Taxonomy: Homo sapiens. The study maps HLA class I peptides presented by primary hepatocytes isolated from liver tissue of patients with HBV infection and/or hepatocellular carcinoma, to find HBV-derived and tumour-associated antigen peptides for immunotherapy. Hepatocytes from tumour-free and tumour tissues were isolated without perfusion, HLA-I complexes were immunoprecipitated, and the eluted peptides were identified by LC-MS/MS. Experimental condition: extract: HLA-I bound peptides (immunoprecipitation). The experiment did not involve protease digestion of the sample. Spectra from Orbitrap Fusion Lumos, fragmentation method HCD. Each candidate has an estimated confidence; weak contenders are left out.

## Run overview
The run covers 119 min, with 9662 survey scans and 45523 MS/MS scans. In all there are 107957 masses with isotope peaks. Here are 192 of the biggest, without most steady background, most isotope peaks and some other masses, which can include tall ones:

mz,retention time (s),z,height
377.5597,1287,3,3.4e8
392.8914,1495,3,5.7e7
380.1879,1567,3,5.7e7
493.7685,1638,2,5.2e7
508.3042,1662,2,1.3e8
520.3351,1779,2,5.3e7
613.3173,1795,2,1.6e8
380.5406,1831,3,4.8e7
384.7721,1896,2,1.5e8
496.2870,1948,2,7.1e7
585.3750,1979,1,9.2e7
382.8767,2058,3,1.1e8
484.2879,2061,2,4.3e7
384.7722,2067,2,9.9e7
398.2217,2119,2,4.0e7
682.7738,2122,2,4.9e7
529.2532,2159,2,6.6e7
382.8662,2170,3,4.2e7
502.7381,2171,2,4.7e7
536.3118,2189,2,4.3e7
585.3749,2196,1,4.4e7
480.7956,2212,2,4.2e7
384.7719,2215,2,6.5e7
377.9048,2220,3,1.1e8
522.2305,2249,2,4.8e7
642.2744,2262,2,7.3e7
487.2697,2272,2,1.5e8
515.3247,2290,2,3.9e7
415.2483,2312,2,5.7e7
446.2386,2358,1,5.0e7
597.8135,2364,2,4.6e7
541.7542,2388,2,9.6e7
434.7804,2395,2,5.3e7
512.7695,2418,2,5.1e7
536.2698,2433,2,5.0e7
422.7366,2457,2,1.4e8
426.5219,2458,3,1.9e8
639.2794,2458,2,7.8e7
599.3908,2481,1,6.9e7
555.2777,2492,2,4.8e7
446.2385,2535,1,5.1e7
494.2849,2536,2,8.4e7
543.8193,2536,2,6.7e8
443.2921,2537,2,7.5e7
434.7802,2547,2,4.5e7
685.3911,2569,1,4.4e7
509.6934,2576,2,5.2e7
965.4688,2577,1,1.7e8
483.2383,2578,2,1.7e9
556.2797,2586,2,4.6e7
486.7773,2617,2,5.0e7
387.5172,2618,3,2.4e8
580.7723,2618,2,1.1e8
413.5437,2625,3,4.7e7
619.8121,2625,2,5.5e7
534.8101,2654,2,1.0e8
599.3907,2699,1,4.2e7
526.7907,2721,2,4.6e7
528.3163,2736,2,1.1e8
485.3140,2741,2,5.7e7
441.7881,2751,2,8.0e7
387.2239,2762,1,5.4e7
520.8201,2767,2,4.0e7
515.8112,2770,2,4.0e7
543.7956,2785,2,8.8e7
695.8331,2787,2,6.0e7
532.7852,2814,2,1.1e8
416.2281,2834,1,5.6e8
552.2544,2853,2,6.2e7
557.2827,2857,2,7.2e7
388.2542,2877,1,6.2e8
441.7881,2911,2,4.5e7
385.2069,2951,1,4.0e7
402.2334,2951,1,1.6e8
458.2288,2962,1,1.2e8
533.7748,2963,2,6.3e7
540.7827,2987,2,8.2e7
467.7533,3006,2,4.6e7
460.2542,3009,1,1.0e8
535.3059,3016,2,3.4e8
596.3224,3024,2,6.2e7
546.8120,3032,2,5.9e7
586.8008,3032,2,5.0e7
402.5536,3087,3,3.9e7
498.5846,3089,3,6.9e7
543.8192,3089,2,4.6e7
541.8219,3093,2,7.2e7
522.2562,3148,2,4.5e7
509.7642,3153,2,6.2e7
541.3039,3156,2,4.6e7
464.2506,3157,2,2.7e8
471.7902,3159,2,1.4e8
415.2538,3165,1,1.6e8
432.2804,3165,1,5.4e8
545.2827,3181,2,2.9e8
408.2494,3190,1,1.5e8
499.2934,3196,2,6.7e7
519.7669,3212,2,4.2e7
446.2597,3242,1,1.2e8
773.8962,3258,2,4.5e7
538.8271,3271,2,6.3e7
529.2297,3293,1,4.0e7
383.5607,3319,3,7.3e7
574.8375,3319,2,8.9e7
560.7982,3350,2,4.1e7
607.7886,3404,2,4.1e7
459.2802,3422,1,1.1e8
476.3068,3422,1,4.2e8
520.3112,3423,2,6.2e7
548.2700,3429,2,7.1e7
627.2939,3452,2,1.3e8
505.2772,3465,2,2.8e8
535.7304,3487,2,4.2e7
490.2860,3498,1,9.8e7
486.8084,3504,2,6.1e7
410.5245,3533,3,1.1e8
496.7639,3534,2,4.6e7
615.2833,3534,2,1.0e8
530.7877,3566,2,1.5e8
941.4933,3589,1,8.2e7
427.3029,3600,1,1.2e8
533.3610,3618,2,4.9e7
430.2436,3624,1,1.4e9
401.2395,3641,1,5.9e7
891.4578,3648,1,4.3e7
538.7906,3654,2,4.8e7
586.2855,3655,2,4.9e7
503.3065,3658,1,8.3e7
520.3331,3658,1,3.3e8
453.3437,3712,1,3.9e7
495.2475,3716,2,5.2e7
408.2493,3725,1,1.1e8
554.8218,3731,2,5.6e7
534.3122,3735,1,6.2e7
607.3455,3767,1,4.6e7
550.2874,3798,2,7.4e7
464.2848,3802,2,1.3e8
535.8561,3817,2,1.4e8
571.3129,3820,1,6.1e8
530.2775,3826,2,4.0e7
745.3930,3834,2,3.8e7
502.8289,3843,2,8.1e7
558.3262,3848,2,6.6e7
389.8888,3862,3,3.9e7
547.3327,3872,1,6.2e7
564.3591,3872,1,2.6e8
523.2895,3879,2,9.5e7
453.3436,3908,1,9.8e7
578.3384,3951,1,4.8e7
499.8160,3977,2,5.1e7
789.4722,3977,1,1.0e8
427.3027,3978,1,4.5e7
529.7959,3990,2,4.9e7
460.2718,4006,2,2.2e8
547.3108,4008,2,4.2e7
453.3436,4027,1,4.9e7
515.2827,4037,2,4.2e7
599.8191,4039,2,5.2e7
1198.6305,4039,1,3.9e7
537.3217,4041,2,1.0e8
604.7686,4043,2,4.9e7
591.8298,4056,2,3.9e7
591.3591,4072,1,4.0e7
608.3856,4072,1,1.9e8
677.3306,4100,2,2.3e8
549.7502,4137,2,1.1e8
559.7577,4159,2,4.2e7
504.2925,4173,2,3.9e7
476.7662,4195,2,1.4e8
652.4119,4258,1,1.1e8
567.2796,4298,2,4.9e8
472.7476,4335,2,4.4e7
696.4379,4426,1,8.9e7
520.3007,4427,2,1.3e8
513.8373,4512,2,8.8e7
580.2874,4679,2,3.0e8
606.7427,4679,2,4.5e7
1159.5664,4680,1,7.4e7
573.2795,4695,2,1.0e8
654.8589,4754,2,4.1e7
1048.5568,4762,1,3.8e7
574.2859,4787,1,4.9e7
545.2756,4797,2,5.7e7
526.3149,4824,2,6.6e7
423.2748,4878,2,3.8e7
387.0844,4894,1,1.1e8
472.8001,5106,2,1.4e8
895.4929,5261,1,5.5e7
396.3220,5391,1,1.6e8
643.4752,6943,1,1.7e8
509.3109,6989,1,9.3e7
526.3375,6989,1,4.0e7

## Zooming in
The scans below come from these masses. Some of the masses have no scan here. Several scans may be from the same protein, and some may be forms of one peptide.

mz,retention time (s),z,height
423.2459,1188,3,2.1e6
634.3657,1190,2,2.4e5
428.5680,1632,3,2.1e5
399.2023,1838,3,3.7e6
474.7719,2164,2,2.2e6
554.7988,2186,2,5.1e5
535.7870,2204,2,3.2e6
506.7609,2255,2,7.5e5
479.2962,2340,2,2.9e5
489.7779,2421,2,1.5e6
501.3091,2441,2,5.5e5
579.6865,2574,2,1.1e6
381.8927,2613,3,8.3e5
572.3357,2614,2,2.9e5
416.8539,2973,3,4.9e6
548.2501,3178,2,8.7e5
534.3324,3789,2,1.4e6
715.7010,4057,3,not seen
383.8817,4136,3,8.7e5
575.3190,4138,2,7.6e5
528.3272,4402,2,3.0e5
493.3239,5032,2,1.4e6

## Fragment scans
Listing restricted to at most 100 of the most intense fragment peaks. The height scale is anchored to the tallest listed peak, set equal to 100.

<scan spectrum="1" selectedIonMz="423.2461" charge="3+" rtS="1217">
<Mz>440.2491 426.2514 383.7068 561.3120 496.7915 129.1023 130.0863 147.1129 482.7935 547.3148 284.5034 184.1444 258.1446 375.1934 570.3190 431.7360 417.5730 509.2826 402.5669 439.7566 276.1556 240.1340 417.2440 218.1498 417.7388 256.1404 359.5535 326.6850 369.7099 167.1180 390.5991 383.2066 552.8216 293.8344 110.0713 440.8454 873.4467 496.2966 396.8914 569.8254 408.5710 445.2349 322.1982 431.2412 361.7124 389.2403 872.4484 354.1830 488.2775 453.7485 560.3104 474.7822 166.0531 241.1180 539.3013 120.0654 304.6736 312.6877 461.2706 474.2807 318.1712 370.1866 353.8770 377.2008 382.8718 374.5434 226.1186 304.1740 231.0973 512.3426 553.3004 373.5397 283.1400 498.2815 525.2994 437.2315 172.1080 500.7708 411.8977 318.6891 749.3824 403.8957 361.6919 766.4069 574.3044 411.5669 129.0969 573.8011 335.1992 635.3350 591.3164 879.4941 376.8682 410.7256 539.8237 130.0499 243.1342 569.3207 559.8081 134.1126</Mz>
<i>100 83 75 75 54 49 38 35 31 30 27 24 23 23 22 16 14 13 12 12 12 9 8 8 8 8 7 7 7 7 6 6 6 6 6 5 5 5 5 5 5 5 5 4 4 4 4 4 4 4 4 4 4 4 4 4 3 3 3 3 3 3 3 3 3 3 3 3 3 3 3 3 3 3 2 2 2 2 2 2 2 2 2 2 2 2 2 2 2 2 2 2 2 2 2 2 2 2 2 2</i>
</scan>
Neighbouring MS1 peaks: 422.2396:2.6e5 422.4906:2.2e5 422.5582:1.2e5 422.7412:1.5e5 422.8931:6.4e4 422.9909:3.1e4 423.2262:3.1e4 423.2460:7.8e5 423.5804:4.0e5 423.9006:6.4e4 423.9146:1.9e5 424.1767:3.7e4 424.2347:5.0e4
Peaks accounted for: 147.1129 [y1] | 276.1556 [y2] | 389.2403 [y3] | 326.6850 [b5++] | 766.4069 [b6] | 383.7068 [b6++] | 879.4941 [b7] | 440.2491 [b7++] | 496.7915 [b8++] | 561.3120 [b9++] | 129.1023 [y1-H2O] | 130.0863 [y1-NH3] | 258.1446 [y2-H2O] | 547.3148 [y9-H2O++] | 498.2815 [b4-NH3] | 635.3350 [b5-NH3] | 318.1712 [b5-NH3++] | 749.3824 [b6-NH3] | 375.1934 [b6-NH3++] | 431.2412 [b7-H2O++] | 431.7360 [b7-NH3++] | 488.2775 [b8-NH3++] | 417.2440 [precursor-H2O+++] | 417.5730 [precursor-NH3+++] | 243.1342 [internal IE] | 110.0713 [imm H]
Peptide: RRTTHNIIEK
Posterior probability: 99%

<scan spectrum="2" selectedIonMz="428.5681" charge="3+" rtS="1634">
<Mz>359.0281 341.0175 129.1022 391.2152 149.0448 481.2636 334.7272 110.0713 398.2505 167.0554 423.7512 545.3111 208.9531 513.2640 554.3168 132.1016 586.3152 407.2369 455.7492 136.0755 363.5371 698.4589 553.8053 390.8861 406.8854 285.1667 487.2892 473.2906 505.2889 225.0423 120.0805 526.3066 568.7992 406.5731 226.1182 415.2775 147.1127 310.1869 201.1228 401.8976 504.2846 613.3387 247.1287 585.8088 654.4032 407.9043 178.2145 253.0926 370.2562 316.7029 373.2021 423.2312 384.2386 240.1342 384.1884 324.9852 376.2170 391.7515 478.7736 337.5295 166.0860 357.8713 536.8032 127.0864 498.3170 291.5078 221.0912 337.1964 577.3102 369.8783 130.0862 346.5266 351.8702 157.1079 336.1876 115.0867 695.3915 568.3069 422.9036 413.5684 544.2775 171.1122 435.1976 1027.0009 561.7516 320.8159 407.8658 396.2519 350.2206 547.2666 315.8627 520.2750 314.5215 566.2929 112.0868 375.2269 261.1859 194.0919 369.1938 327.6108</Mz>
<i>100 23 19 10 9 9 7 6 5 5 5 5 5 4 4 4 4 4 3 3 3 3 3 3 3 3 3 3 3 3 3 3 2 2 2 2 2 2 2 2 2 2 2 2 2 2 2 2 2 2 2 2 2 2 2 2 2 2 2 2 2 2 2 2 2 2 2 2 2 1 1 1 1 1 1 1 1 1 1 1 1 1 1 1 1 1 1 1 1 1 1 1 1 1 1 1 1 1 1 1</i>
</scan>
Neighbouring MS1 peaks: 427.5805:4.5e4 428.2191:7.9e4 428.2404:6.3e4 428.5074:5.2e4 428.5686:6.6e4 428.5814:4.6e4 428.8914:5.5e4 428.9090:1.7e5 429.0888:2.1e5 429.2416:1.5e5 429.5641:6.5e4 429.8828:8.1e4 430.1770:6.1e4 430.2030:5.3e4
Peaks accounted for: 132.1016 [y1] | 247.1287 [y2] | 384.1884 [y3] | 285.1667 [b2] | 398.2505 [b3] | 526.3066 [b4] | 654.4032 [b5] | 566.2929 [y5-CH4SO] | 370.2562 [a3] | 498.3170 [a4] | 407.2369 [precursor-CH4SO+++] | 110.0713 [imm H] | 112.0868 [imm R-NH3]
Peptide: RQLQKM[+15.9949]VHDI
Posterior probability: 90%

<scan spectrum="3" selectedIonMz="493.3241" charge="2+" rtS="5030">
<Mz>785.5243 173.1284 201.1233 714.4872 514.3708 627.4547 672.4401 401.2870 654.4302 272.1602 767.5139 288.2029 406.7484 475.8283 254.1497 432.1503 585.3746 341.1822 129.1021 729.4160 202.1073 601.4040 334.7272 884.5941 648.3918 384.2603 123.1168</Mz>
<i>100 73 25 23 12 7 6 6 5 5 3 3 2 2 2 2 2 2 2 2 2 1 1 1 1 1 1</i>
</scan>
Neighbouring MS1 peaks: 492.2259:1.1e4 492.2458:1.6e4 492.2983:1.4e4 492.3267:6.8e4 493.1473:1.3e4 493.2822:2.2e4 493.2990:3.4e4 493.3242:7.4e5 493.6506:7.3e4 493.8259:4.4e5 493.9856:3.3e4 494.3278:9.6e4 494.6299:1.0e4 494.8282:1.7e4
Peaks accounted for: 288.2029 [y2] | 401.2870 [y3] | 514.3708 [y4] | 627.4547 [y5] | 714.4872 [y6] | 785.5243 [y7] | 884.5941 [y8] | 201.1233 [b2] | 272.1602 [b3] | 384.2603 [y3-NH3] | 767.5139 [y7-H2O] | 254.1497 [b3-H2O] | 341.1822 [b4-H2O] | 173.1284 [a2]
Peptide: TVASLLLRI
Posterior probability: 99%

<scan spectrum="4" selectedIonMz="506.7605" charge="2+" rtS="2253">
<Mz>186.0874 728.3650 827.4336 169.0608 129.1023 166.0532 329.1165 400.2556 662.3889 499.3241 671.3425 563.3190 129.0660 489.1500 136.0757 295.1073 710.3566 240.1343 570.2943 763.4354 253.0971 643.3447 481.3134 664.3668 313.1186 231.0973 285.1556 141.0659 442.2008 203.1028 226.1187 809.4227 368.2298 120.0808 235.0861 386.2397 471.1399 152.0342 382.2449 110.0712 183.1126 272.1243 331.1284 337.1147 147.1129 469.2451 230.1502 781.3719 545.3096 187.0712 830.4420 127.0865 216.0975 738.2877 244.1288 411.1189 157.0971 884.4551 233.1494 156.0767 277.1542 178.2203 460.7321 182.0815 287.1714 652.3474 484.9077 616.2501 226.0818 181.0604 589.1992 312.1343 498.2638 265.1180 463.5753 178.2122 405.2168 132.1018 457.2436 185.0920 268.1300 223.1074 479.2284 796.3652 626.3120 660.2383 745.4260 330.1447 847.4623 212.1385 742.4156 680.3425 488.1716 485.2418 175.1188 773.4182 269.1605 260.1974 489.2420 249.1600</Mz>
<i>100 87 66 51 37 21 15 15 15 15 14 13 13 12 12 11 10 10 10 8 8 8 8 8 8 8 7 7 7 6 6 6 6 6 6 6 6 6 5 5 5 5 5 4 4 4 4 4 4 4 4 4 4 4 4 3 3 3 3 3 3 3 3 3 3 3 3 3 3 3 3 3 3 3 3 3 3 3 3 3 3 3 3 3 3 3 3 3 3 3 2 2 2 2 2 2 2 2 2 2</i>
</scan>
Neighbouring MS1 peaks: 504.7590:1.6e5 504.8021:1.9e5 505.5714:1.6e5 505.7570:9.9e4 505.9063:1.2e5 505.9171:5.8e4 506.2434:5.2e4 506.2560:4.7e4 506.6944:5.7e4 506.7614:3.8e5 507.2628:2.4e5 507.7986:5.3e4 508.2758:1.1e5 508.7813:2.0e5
Peaks accounted for: 166.0532 [y1] | 329.1165 [y2] | 442.2008 [y3] | 570.2943 [y4] | 671.3425 [y5] | 728.3650 [y6] | 827.4336 [y7] | 186.0874 [b2] | 285.1556 [b3] | 847.4623 [b8] | 265.1180 [y2-CH4SO] | 664.3668 [y6-CH4SO] | 710.3566 [y6-H2O] | 763.4354 [y7-CH4SO] | 809.4227 [y7-H2O] | 405.2168 [y7-H2O++] | 469.2451 [y8-H2O++] | 169.0608 [b2-NH3] | 268.1300 [b3-NH3] | 830.4420 [b8-NH3] | 129.1023 [internal VG-CO] | 157.0971 [internal VG] | 212.1385 [internal TK-H2O] | 230.1502 [internal TK] | 249.1600 [internal LY-CO] | 269.1605 [internal GTK-H2O] | 277.1542 [internal LY] | 287.1714 [internal GTK] | 386.2397 [internal VGTK] | 400.2556 [internal GTKL] | 136.0757 [imm Y]
Peptide: GQVGTKLYM[+15.9949]
Posterior probability: 99%

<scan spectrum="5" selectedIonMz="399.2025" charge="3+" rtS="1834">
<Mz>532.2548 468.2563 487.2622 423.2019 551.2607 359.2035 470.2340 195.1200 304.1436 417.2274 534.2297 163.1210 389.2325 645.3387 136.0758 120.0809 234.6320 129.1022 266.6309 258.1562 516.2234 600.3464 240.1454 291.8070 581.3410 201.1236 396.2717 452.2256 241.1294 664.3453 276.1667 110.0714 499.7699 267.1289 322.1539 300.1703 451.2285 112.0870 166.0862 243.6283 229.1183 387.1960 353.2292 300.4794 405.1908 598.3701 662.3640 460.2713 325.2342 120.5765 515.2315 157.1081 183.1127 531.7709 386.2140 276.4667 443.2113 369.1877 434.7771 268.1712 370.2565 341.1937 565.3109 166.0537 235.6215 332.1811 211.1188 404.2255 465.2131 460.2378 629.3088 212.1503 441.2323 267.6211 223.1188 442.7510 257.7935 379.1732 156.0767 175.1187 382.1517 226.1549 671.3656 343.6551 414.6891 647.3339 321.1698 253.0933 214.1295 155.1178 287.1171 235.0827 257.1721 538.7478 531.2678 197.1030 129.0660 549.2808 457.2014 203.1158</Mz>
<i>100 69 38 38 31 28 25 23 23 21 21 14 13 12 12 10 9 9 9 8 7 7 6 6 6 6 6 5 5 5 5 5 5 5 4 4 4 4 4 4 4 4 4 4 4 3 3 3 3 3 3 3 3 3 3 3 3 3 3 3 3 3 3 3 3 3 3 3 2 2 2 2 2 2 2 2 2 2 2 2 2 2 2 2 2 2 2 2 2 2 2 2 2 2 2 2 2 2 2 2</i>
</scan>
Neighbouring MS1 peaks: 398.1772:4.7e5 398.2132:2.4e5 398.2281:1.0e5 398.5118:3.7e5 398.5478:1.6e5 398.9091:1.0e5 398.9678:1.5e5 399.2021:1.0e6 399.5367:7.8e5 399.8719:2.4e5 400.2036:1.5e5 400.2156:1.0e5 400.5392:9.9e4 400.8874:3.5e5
Peaks accounted for: 129.0660 [y2++] | 532.2548 [y4] | 266.6309 [y4++] | 645.3387 [y5] | 387.1960 [y6++] | 423.2019 [b3] | 551.2607 [b4] | 664.3453 [b5] | 470.2340 [b7++] | 515.2315 [y4-NH3] | 452.2256 [y7-NH3++] | 359.2035 [b3-CH4SO] | 405.1908 [b3-H2O] | 487.2622 [b4-CH4SO] | 534.2297 [b4-NH3] | 267.1289 [b4-H2O++] | 267.6211 [b4-NH3++] | 600.3464 [b5-CH4SO] | 647.3339 [b5-NH3] | 110.0714 [imm H] | 120.0809 [imm F]
Peptide: KM[+15.9949]FQIQFHT
Posterior probability: 80%
Other possibilities: something else (20%)

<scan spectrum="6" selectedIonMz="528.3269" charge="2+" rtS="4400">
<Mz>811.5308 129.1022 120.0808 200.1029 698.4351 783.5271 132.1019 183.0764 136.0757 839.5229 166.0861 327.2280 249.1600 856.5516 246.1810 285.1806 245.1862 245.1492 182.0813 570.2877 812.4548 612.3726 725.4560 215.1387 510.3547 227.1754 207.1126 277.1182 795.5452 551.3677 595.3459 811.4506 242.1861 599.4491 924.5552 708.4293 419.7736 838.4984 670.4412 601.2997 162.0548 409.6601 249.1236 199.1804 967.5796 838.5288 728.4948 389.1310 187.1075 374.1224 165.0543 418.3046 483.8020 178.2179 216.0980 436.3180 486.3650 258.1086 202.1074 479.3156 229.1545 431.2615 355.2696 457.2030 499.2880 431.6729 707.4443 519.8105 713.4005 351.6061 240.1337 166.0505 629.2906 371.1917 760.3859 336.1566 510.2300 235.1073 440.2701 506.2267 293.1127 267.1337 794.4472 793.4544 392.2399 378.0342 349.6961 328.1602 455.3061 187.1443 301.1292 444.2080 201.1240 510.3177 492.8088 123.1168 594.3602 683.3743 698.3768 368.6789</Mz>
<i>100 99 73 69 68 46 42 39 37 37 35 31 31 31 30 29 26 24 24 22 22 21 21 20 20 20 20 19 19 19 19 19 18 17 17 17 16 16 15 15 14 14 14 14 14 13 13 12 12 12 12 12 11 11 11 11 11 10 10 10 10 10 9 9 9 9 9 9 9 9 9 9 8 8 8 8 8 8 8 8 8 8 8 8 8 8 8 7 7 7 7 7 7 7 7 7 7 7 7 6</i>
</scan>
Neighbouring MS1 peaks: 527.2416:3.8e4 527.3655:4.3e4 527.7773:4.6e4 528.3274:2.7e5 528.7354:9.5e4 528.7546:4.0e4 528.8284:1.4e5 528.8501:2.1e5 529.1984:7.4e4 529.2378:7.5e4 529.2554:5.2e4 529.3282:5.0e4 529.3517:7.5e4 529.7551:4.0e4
Peaks accounted for: 132.1019 [y1] | 245.1862 [y2] | 486.3650 [y4] | 599.4491 [y5] | 728.4948 [y6] | 856.5516 [y7] | 492.8088 [y8++] | 200.1029 [b2] | 328.1602 [b3] | 457.2030 [b4] | 570.2877 [b5] | 698.3768 [b6] | 349.6961 [b6++] | 924.5552 [b8] | 227.1754 [y2-H2O] | 839.5229 [y7-NH3] | 419.7736 [y7-H2O++] | 967.5796 [y8-NH3] | 483.8020 [y8-H2O++] | 183.0764 [b2-NH3] | 793.4544 [b7-H2O] | 794.4472 [b7-NH3] | 519.8105 [precursor-NH3++] | 355.2696 [internal LKL] | 371.1917 [internal QEL] | 499.2880 [internal QELK]
Peptide: AQQELKLLL
Posterior probability: 99%

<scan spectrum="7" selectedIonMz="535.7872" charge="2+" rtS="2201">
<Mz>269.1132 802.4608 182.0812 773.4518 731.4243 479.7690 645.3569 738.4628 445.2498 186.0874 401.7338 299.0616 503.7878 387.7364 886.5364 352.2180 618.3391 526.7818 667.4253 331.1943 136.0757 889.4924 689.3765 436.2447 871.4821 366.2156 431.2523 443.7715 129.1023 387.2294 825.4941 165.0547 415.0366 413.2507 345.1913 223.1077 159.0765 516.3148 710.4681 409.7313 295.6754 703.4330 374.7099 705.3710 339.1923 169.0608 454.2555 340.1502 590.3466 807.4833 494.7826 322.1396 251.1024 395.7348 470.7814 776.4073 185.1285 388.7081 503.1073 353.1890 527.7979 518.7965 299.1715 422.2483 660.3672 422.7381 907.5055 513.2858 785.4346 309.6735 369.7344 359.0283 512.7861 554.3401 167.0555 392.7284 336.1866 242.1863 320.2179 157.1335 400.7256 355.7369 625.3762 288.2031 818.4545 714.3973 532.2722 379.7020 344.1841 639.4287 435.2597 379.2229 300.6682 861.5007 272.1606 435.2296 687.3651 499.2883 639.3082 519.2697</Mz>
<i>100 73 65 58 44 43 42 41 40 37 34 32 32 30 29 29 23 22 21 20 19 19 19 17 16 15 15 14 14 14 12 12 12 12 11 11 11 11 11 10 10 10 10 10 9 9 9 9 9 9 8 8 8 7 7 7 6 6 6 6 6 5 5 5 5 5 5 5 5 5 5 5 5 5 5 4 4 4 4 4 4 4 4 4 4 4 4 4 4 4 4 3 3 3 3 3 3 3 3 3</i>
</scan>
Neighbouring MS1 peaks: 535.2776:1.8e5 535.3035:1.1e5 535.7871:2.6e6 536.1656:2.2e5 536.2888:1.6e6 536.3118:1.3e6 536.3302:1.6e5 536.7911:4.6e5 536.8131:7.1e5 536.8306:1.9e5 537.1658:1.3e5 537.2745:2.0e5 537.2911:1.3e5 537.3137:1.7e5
Peaks accounted for: 182.0812 [y1] | 269.1132 [y2] | 340.1502 [y3] | 519.2697 [b4] | 618.3391 [b5] | 309.6735 [b5++] | 731.4243 [b6] | 366.2156 [b6++] | 802.4608 [b7] | 401.7338 [b7++] | 889.4924 [b8] | 445.2498 [b8++] | 251.1024 [y2-H2O] | 322.1396 [y3-H2O] | 554.3401 [b5-CH4SO] | 300.6682 [b5-H2O++] | 667.4253 [b6-CH4SO] | 714.3973 [b6-NH3] | 738.4628 [b7-CH4SO] | 785.4346 [b7-NH3] | 392.7284 [b7-H2O++] | 825.4941 [b8-CH4SO] | 871.4821 [b8-H2O] | 436.2447 [b8-H2O++] | 590.3466 [a5] | 703.4330 [a6] | 861.5007 [a8] | 503.7878 [precursor-CH4SO++] | 526.7818 [precursor-H2O++] | 272.1606 [internal LAS] | 136.0757 [imm Y]
Peptide: KRM[+15.9949]SVLASY
Posterior probability: 99%
Probable second peptide in the scan: GQIKEVERI (2+), giving 186.0874 [b2] | 288.2031 [y2] | 299.1715 [b3] | 516.3148 [y4] | 645.3569 [y5] | 773.4518 [y6] | 886.5364 [y7]

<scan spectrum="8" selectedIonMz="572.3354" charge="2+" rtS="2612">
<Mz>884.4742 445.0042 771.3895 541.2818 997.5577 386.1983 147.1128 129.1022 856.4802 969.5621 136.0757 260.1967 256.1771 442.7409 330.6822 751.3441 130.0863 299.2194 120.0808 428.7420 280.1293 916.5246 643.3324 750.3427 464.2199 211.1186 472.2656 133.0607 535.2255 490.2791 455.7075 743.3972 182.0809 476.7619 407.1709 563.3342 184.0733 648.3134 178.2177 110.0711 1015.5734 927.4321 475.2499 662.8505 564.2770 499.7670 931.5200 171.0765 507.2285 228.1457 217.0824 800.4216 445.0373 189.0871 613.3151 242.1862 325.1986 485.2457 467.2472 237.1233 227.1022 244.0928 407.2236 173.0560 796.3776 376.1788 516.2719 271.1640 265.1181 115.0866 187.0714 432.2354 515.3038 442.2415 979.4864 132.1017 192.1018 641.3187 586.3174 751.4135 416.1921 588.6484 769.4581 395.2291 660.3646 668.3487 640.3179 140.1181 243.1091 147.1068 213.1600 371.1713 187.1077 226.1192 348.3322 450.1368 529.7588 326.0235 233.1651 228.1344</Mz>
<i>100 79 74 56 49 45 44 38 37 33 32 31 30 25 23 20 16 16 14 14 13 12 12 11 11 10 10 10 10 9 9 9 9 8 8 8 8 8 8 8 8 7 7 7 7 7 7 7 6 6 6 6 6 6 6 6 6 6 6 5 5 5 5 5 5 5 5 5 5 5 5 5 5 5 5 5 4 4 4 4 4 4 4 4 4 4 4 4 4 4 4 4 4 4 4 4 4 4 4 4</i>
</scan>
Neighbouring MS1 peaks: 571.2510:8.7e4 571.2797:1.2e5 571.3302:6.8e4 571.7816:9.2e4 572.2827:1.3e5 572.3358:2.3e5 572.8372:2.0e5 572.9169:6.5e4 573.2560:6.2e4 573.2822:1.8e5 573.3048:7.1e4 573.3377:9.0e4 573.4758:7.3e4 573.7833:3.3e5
Peaks accounted for: 147.1128 [y1] | 260.1967 [y2] | 769.4581 [y8] | 916.5246 [y9] | 228.1457 [b2] | 432.2354 [b4] | 643.3324 [b7] | 771.3895 [b8] | 386.1983 [b8++] | 884.4742 [b9] | 442.7409 [b9++] | 997.5577 [b10] | 129.1022 [y1-H2O] | 130.0863 [y1-NH3] | 242.1862 [y2-H2O] | 211.1186 [b2-NH3] | 490.2791 [b10-H2O++] | 743.3972 [a8] | 856.4802 [a9] | 969.5621 [a10] | 563.3342 [precursor-H2O++] | 243.1091 [internal GGQ] | 120.0808 [imm F]
Peptide: ARFGPGGQLIK
Posterior probability: 99%

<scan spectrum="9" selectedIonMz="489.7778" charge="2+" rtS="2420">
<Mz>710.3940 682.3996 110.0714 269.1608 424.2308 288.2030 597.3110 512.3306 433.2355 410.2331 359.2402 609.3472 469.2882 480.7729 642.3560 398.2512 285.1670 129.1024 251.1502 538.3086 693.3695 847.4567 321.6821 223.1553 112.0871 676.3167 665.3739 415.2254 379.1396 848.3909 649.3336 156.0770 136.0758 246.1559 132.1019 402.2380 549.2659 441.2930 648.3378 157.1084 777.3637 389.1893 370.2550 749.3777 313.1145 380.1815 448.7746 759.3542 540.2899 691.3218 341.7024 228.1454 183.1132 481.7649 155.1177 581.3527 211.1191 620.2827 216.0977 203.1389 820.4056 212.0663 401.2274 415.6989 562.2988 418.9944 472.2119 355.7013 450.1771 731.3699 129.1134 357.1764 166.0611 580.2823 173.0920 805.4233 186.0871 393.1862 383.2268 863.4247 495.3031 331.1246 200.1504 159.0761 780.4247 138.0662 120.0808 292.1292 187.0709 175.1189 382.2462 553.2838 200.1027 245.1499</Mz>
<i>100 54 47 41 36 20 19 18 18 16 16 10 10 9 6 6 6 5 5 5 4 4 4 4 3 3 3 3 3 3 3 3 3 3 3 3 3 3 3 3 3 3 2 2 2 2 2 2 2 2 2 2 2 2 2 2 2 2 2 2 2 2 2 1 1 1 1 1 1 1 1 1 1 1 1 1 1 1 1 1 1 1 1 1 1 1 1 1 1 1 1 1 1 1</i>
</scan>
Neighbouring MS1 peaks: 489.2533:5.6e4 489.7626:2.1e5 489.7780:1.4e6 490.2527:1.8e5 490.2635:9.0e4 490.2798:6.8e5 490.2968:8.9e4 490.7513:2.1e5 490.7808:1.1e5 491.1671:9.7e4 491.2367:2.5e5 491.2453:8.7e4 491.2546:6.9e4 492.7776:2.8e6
Peaks accounted for: 132.1019 [y1] | 269.1608 [y2] | 382.2462 [y3] | 285.1670 [b2] | 540.2899 [b5] | 597.3110 [b6] | 710.3940 [b7] | 355.7013 [b7++] | 847.4567 [b8] | 424.2308 [b8++] | 251.1502 [y2-H2O] | 805.4233 [y8-NH3] | 211.1191 [b4-H2O++] | 580.2823 [b6-NH3] | 693.3695 [b7-NH3] | 415.2254 [b8-H2O++] | 129.1134 [a1] | 682.3996 [a7] | 480.7729 [precursor-H2O++] | 159.0761 [internal TG] | 186.0871 [internal QG] | 110.0714 [imm H] | 112.0871 [imm R-NH3]
Peptide: RQGPTGIHI
Posterior probability: 98%

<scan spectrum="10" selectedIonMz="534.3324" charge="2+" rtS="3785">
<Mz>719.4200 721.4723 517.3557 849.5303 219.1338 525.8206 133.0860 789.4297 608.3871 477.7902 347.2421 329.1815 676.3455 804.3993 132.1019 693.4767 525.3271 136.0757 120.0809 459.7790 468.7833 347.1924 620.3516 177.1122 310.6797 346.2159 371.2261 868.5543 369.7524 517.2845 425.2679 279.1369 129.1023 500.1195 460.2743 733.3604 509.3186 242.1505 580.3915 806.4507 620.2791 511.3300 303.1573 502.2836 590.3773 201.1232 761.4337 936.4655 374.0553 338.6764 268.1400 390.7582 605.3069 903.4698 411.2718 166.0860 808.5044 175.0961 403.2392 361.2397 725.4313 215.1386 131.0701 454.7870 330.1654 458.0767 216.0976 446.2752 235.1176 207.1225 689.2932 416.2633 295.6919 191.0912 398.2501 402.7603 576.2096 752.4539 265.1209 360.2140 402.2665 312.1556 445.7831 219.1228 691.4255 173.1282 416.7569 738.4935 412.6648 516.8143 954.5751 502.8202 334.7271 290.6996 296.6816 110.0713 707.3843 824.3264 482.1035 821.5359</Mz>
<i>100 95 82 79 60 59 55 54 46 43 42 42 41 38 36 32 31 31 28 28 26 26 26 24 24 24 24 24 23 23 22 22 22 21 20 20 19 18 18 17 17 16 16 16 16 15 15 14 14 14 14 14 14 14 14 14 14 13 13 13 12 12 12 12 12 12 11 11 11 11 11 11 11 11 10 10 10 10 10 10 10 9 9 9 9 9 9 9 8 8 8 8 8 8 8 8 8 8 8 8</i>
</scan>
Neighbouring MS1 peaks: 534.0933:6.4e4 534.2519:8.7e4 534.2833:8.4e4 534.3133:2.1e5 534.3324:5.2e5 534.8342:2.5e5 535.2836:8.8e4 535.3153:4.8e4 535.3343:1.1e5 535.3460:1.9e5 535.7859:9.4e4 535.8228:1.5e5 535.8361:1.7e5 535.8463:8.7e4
Peaks accounted for: 132.1019 [y1] | 219.1338 [y2] | 347.1924 [y3] | 460.2743 [y4] | 954.5751 [y8] | 477.7902 [y8++] | 398.2501 [b3] | 511.3300 [b4] | 608.3871 [b5] | 721.4723 [b6] | 361.2397 [b6++] | 849.5303 [b7] | 425.2679 [b7++] | 468.7833 [b8++] | 201.1232 [y2-H2O] | 329.1815 [y3-H2O] | 330.1654 [y3-NH3] | 590.3773 [b5-H2O] | 295.6919 [b5-H2O++] | 416.2633 [b7-H2O++] | 416.7569 [b7-NH3++] | 459.7790 [b8-H2O++] | 580.3915 [a5] | 693.4767 [a6] | 821.5359 [a7] | 525.3271 [precursor-H2O++] | 525.8206 [precursor-NH3++]
Peptide: LRQIPLQSL
Posterior probability: 65%
Other possibilities: [-17.0265]-QRLKVIQSL (20%)
More than one peptide fits the precursor and some of the fragments.

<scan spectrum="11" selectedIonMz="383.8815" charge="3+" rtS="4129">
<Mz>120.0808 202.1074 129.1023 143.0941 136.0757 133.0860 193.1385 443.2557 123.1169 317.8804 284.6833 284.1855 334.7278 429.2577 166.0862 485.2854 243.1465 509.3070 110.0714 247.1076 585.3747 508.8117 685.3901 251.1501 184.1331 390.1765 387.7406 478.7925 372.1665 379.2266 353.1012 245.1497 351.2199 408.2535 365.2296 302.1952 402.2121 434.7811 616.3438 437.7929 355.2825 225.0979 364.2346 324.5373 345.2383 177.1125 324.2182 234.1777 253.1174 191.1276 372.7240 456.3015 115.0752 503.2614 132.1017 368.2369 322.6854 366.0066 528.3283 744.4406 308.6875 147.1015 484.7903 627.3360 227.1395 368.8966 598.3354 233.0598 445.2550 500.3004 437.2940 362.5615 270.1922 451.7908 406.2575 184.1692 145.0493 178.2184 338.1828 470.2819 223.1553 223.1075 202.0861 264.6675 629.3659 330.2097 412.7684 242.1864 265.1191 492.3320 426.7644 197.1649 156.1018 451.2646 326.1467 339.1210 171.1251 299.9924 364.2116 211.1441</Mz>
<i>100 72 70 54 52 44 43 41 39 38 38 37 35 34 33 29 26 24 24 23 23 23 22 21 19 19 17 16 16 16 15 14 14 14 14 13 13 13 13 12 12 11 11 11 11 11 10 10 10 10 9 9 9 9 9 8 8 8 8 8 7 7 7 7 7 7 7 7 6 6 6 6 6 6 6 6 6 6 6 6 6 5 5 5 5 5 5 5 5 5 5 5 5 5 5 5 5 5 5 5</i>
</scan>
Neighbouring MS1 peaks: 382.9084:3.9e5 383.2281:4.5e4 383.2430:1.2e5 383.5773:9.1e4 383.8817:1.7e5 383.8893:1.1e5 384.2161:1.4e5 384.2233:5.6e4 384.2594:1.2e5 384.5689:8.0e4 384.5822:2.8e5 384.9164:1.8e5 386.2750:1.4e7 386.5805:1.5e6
Peaks accounted for: 166.0862 [y1] | 253.1174 [y2] | 390.1765 [y3] | 503.2614 [y4] | 616.3438 [y5] | 744.4406 [y6] | 372.7240 [y6++] | 372.1665 [y3-H2O] | 598.3354 [y5-H2O] | 364.2116 [y6-NH3++] | 629.3659 [b5-H2O] | 265.1191 [a2] | 338.1828 [internal LHS] | 364.2346 [internal LLH] | 451.2646 [internal LLHS] | 492.3320 [internal KLLH] | 110.0714 [imm H] | 120.0808 [imm F] | 136.0757 [imm Y]
Peptide: EYLKLLHSF
Posterior probability: 99%

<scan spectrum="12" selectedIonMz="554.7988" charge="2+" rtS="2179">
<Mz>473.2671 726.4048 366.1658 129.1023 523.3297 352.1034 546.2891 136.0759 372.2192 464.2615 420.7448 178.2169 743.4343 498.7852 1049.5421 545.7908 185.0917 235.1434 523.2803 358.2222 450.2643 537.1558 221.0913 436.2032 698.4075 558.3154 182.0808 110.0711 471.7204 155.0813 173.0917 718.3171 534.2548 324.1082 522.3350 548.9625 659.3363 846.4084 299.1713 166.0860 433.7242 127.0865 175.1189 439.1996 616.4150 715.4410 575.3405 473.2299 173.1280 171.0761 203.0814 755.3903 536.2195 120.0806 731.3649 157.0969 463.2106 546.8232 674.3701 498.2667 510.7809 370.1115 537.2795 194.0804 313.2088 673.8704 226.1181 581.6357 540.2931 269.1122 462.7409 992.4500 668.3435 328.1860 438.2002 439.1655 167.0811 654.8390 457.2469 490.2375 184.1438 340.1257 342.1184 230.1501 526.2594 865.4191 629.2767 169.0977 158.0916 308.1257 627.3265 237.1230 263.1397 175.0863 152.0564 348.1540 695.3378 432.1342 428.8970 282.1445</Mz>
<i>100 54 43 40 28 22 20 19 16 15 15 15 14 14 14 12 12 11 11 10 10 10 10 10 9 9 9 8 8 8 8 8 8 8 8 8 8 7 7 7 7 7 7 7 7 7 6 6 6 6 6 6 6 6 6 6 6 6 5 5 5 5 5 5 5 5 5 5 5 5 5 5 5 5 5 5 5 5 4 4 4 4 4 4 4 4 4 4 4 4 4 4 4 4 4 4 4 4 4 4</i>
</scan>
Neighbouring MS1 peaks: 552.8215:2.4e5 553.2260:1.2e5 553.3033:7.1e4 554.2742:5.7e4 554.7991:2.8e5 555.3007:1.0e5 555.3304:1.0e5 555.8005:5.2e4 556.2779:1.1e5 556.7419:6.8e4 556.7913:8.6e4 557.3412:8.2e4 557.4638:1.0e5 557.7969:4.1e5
Peaks accounted for: 182.0808 [y1] | 269.1122 [y2] | 366.1658 [y3] | 534.2548 [y5] | 313.2088 [b2] | 575.3405 [b4] | 743.4343 [b6] | 372.2192 [b6++] | 420.7448 [b7++] | 464.2615 [b8++] | 348.1540 [y3-H2O] | 558.3154 [b4-NH3] | 328.1860 [b5-NH3++] | 726.4048 [b6-NH3] | 545.7908 [precursor-H2O++] | 546.2891 [precursor-NH3++] | 136.0759 [imm Y]
Peptide: RRVYPAPSY
Posterior probability: 99%

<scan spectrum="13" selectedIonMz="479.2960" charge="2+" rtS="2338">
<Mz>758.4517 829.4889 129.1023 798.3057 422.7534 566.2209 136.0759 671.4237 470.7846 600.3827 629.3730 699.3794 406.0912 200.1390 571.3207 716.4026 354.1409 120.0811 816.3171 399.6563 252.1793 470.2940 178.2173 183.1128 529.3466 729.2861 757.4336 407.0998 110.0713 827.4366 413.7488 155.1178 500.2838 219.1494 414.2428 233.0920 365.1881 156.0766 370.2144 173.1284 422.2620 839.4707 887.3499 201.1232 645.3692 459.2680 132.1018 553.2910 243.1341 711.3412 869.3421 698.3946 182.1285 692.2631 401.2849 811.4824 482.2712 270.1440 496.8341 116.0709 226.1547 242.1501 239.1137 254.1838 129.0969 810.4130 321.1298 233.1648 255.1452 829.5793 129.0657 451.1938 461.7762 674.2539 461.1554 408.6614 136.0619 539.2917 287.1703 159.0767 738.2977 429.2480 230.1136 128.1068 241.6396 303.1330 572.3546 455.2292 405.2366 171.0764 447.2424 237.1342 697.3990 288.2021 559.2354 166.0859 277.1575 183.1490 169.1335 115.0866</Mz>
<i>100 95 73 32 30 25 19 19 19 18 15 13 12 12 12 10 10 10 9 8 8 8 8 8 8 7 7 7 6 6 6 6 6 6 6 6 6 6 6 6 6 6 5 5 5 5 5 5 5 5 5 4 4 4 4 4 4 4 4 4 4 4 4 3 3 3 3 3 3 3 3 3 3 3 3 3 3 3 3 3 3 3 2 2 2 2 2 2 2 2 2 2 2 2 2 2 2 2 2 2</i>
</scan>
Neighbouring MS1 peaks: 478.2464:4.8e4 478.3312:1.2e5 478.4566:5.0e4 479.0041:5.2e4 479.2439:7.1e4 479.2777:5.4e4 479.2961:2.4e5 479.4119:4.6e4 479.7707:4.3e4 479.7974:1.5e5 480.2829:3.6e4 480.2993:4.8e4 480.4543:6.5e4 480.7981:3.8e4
Peaks accounted for: 132.1018 [y1] | 288.2021 [y2] | 401.2849 [y3] | 529.3466 [y4] | 600.3827 [y5] | 671.4237 [y6] | 758.4517 [y7] | 829.4889 [y8] | 200.1390 [b2] | 287.1703 [b3] | 429.2480 [b5] | 413.7488 [b8++] | 811.4824 [y8-H2O] | 182.1285 [b2-H2O] | 183.1128 [b2-NH3] | 270.1440 [b3-NH3] | 539.2917 [b6-H2O] | 405.2366 [b8-NH3++] | 470.2940 [precursor-H2O++] | 470.7846 [precursor-NH3++] | 230.1136 [internal ASA]
Peptide: KASAAQLRI
Posterior probability: 99%

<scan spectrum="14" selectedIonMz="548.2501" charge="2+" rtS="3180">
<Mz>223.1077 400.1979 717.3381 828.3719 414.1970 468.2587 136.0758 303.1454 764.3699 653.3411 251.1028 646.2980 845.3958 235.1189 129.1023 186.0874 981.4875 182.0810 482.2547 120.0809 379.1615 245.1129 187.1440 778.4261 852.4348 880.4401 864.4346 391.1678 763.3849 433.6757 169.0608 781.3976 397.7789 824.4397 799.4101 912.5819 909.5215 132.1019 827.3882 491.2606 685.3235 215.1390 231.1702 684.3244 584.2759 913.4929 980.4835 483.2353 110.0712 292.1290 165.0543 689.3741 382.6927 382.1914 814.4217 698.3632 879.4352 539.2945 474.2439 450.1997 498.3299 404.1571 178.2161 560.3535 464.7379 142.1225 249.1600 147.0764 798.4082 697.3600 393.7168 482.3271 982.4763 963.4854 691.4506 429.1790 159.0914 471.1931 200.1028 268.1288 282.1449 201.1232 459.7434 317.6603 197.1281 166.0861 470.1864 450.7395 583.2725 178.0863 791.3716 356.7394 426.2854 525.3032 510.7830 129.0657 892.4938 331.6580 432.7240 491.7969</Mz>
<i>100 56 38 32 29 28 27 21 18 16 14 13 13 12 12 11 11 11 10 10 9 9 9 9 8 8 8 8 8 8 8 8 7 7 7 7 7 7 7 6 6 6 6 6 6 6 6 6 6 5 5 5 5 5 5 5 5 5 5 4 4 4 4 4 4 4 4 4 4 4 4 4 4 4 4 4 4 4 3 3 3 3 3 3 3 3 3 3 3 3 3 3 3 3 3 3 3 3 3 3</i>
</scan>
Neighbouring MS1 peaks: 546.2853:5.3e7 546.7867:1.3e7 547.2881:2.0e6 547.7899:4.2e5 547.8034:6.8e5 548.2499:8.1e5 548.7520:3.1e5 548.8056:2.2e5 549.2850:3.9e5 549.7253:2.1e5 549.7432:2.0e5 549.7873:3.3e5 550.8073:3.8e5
Peaks accounted for: 166.0861 [y1] | 303.1454 [y2] | 400.1979 [y3] | 646.2980 [y5] | 717.3381 [y6] | 845.3958 [y7] | 251.1028 [b2] | 379.1615 [b3] | 450.1997 [b4] | 483.2353 [y4-CH4SO] | 653.3411 [y6-CH4SO] | 781.3976 [y7-CH4SO] | 828.3719 [y7-NH3] | 223.1077 [a2] | 110.0712 [imm H] | 120.0809 [imm F] | 136.0758 [imm Y]
Peptide: SYQAVM[+15.9949]PHF
Posterior probability: 99%

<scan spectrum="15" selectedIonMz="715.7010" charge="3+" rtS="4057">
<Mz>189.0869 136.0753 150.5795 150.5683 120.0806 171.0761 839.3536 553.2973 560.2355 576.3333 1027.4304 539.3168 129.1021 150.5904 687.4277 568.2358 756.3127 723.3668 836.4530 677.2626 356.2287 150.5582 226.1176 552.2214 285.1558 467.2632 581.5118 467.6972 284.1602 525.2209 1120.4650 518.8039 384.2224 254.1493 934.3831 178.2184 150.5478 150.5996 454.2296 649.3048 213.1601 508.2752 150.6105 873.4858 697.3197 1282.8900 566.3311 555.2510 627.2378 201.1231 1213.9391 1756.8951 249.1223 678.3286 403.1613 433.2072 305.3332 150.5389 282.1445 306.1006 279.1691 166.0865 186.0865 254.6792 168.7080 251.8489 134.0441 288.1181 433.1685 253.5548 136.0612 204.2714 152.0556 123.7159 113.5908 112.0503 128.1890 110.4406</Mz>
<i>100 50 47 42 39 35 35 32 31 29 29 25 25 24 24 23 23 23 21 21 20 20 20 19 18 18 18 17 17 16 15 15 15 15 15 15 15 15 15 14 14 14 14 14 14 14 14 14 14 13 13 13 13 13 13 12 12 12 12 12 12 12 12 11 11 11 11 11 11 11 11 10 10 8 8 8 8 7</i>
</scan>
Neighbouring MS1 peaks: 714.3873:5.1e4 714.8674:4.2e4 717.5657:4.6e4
Peaks accounted for: nothing assigned
Peptide: unassigned

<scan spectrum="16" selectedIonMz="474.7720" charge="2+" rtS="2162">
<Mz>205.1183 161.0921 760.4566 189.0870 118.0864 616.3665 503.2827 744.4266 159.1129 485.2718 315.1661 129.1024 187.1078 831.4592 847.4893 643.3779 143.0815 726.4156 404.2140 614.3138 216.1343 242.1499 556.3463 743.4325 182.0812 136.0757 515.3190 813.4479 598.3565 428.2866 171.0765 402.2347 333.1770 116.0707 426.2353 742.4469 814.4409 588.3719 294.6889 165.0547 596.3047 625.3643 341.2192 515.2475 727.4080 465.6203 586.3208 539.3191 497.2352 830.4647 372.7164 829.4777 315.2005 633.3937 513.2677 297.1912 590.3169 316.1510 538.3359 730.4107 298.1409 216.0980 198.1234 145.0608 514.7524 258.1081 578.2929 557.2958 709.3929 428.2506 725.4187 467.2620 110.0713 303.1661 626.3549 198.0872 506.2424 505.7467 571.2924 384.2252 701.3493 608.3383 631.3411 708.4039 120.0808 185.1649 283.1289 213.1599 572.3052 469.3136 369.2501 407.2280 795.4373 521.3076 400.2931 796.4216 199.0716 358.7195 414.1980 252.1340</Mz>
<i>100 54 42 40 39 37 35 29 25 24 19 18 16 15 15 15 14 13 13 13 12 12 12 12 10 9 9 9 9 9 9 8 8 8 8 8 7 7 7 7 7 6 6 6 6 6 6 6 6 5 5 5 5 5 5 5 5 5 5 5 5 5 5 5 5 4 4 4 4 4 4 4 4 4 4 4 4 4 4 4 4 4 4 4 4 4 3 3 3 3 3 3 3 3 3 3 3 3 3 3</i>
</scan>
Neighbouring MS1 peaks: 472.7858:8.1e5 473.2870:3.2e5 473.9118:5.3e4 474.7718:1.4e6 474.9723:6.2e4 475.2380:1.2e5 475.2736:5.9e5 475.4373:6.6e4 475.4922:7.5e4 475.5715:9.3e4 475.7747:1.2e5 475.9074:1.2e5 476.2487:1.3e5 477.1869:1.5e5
Peaks accounted for: 118.0864 [y1] | 205.1183 [y2] | 333.1770 [y3] | 760.4566 [y7] | 847.4893 [y8] | 189.0870 [b2] | 404.2140 [b4] | 503.2827 [b5] | 616.3665 [b6] | 744.4266 [b7] | 372.7164 [b7++] | 831.4592 [b8] | 187.1078 [y2-H2O] | 315.1661 [y3-H2O] | 316.1510 [y3-NH3] | 428.2506 [y4-H2O] | 742.4469 [y7-H2O] | 743.4325 [y7-NH3] | 829.4777 [y8-H2O] | 830.4647 [y8-NH3] | 171.0765 [b2-H2O] | 258.1081 [b3-H2O] | 485.2718 [b5-H2O] | 598.3565 [b6-H2O] | 726.4156 [b7-H2O] | 813.4479 [b8-H2O] | 407.2280 [b8-H2O++] | 161.0921 [a2] | 588.3719 [a6] | 185.1649 [internal VI-CO] | 198.0872 [internal QS-H2O] | 198.1234 [internal SK-H2O] | 213.1599 [internal VI] | 216.0980 [internal QS] | 216.1343 [internal SK] | 242.1499 [internal IQ] | 297.1912 [internal SKV-H2O] | 303.1661 [internal SSK] | 315.2005 [internal SKV] | 341.2192 [internal VIQ] | 402.2347 [internal SSKV] | 428.2866 [internal SKVI] | 469.3136 [internal KVIQ]
Peptide: TSSKVIQSV
Posterior probability: 99%

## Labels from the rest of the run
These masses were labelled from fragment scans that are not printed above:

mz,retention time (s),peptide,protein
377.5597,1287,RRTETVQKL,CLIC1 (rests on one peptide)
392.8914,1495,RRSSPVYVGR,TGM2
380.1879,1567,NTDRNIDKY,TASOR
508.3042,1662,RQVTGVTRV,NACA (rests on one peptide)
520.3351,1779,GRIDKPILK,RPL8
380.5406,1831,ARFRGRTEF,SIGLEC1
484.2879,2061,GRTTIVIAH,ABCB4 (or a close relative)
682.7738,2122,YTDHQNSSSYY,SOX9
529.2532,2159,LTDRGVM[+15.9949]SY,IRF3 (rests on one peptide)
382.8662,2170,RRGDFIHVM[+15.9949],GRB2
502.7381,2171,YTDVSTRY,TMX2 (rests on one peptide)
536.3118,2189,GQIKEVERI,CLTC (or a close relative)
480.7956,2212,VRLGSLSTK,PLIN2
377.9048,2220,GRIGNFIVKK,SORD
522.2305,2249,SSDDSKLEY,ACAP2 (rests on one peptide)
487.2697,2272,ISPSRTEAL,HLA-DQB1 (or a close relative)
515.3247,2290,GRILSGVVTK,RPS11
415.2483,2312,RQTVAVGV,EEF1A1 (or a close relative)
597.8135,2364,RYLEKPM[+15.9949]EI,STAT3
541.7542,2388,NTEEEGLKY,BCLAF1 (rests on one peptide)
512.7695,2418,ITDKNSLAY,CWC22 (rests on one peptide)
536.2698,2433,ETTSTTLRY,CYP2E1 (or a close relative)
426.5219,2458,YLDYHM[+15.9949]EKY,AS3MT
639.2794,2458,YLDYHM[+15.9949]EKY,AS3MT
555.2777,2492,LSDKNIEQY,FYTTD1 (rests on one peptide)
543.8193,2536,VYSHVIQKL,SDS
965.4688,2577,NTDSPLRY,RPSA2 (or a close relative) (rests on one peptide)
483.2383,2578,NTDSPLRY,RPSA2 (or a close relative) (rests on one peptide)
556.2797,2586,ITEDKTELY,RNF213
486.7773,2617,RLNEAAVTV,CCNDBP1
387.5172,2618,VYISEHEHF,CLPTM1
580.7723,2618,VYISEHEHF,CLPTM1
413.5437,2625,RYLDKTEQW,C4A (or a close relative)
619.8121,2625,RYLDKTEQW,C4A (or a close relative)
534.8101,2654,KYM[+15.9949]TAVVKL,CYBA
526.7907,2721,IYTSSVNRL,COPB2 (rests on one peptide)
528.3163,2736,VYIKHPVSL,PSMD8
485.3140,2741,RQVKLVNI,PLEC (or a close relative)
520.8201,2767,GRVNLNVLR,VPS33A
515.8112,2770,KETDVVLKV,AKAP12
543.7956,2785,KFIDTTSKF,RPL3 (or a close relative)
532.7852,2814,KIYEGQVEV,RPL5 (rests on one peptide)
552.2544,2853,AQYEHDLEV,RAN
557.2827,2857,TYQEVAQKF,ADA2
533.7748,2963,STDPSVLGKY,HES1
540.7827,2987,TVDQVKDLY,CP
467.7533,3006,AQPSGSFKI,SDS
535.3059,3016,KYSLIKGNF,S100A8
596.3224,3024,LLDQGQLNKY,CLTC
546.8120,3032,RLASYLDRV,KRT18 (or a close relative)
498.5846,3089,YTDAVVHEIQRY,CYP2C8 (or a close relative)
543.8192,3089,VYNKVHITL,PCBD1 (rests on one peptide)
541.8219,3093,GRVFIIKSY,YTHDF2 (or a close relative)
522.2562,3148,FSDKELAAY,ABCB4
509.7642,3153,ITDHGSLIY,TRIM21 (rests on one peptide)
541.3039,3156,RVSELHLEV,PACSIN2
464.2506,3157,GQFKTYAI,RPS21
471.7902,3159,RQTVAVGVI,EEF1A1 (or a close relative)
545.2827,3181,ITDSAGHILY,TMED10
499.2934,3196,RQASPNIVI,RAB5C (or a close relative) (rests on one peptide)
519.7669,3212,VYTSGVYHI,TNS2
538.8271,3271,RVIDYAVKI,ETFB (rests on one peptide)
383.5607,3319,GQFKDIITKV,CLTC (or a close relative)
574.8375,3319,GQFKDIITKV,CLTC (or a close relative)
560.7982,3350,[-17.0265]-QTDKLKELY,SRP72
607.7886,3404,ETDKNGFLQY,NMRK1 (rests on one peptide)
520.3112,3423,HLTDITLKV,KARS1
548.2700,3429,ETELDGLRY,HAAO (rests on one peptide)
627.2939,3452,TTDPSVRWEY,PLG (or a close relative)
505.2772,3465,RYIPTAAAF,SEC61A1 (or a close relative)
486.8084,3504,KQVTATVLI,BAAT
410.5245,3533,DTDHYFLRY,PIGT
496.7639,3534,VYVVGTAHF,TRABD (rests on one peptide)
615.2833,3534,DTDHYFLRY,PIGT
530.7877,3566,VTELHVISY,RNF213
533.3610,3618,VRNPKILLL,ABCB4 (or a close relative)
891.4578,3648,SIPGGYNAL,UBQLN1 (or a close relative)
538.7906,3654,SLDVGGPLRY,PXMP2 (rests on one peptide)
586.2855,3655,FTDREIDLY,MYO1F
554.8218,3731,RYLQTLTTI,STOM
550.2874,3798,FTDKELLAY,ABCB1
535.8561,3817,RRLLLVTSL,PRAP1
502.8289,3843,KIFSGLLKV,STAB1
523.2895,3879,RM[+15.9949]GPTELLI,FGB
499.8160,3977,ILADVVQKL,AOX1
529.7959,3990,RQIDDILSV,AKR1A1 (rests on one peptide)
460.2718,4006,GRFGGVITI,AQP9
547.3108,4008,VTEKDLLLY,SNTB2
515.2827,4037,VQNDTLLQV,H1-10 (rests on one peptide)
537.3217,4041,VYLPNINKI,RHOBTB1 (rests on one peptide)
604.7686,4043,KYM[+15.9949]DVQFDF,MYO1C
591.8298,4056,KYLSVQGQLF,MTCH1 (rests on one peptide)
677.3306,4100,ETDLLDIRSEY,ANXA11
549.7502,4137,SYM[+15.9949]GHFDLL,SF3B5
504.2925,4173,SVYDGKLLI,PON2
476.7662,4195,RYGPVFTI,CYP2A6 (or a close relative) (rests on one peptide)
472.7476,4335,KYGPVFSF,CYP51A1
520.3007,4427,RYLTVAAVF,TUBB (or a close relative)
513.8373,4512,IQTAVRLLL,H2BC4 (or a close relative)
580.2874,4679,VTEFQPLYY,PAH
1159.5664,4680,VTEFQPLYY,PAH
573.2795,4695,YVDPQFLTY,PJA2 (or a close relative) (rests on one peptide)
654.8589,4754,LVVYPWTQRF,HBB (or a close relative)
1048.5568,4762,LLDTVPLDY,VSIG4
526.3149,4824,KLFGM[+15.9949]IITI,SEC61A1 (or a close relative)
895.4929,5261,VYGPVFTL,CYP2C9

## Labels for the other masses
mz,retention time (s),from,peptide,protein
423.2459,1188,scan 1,RRTTHNIIEK,SREBF2
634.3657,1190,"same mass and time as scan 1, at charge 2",RRTTHNIIEK,SREBF2
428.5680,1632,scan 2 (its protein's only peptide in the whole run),RQLQKM[+15.9949]VHDI,BLNK (rests on one peptide)
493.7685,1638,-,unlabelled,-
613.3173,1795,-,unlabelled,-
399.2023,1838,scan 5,KM[+15.9949]FQIQFHT (uncertain),"GAK, if the peptide is right"
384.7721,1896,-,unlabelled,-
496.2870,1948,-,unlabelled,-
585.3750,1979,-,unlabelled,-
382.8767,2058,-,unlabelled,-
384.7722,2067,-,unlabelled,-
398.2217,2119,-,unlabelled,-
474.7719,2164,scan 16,TSSKVIQSV,GAK
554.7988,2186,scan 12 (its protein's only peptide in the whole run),RRVYPAPSY,RC3H1 (rests on one peptide)
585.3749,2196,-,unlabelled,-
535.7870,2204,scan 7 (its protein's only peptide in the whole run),KRM[+15.9949]SVLASY,ATP13A1 (rests on one peptide)
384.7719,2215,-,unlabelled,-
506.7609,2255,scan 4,GQVGTKLYM[+15.9949],EIF2AK3
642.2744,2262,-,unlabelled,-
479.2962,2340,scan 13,KASAAQLRI,UBE2M
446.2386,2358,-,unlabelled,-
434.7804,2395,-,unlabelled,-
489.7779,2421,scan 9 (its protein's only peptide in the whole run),RQGPTGIHI,UBP1 (rests on one peptide)
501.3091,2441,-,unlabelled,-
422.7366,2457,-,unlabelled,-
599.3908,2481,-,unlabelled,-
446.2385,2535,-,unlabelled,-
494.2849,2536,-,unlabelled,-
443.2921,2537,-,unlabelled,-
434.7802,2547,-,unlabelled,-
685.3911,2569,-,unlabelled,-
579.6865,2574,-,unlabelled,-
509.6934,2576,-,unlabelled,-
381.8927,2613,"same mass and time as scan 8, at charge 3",ARFGPGGQLIK,SEC16A
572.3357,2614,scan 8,ARFGPGGQLIK,SEC16A
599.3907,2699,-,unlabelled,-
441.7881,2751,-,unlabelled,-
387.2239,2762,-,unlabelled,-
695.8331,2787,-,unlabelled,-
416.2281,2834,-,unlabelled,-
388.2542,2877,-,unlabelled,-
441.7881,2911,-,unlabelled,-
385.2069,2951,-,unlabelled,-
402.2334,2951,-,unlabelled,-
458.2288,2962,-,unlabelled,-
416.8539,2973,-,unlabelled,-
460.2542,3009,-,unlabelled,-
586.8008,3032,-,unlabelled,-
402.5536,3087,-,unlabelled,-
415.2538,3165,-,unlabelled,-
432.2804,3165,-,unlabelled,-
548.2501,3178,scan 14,SYQAVM[+15.9949]PHF,C11orf96
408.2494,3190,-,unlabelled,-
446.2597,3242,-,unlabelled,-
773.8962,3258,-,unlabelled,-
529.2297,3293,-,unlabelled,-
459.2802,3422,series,"probably an ethoxylated polymer, one of a series with steps of C2H4O",-
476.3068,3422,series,"probably an ethoxylated polymer, one of a series with steps of C2H4O",-
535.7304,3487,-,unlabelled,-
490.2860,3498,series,"probably an ethoxylated polymer, one of a series with steps of C2H4O",-
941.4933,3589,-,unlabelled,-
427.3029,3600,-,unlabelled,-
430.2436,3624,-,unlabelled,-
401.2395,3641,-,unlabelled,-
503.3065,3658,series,"probably an ethoxylated polymer, one of a series with steps of C2H4O",-
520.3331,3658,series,"probably an ethoxylated polymer, one of a series with steps of C2H4O",-
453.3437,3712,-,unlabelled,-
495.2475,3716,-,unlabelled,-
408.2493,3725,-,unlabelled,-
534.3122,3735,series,"probably an ethoxylated polymer, one of a series with steps of C2H4O",-
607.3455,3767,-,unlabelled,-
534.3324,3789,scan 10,LRQIPLQSL (uncertain),-
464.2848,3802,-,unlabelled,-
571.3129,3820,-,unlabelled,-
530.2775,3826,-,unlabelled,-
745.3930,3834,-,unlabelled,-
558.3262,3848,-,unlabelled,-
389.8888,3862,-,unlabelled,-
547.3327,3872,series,"probably an ethoxylated polymer, one of a series with steps of C2H4O",-
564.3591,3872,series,"probably an ethoxylated polymer, one of a series with steps of C2H4O",-
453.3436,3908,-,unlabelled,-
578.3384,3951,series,"probably an ethoxylated polymer, one of a series with steps of C2H4O",-
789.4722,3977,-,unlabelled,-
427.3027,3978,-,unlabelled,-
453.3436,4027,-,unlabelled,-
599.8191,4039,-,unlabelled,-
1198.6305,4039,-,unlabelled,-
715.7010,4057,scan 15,unlabelled,-
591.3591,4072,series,"probably an ethoxylated polymer, one of a series with steps of C2H4O",-
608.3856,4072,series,"probably an ethoxylated polymer, one of a series with steps of C2H4O",-
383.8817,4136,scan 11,EYLKLLHSF,SREBF2
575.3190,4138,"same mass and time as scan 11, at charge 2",EYLKLLHSF,SREBF2
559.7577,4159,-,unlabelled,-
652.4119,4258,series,"probably an ethoxylated polymer, one of a series with steps of C2H4O",-
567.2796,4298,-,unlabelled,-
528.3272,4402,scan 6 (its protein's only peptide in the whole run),AQQELKLLL,GTF3C3 (rests on one peptide)
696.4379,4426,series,"probably an ethoxylated polymer, one of a series with steps of C2H4O",-
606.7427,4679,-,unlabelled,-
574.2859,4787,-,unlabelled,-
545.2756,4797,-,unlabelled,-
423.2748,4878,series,"probably an ethoxylated polymer, one of a series with steps of C2H4O",-
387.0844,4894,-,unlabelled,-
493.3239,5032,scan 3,TVASLLLRI,TBC1D9B
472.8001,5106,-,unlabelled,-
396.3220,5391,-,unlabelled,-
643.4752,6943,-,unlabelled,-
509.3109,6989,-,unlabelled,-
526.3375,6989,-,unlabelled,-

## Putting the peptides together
- Scans 1 and 11: 2 peptides of Sterol regulatory element-binding protein 2 (SREBF2, Q12772). These scans cover residues 331-340 and 839-847 of its 1141 residues.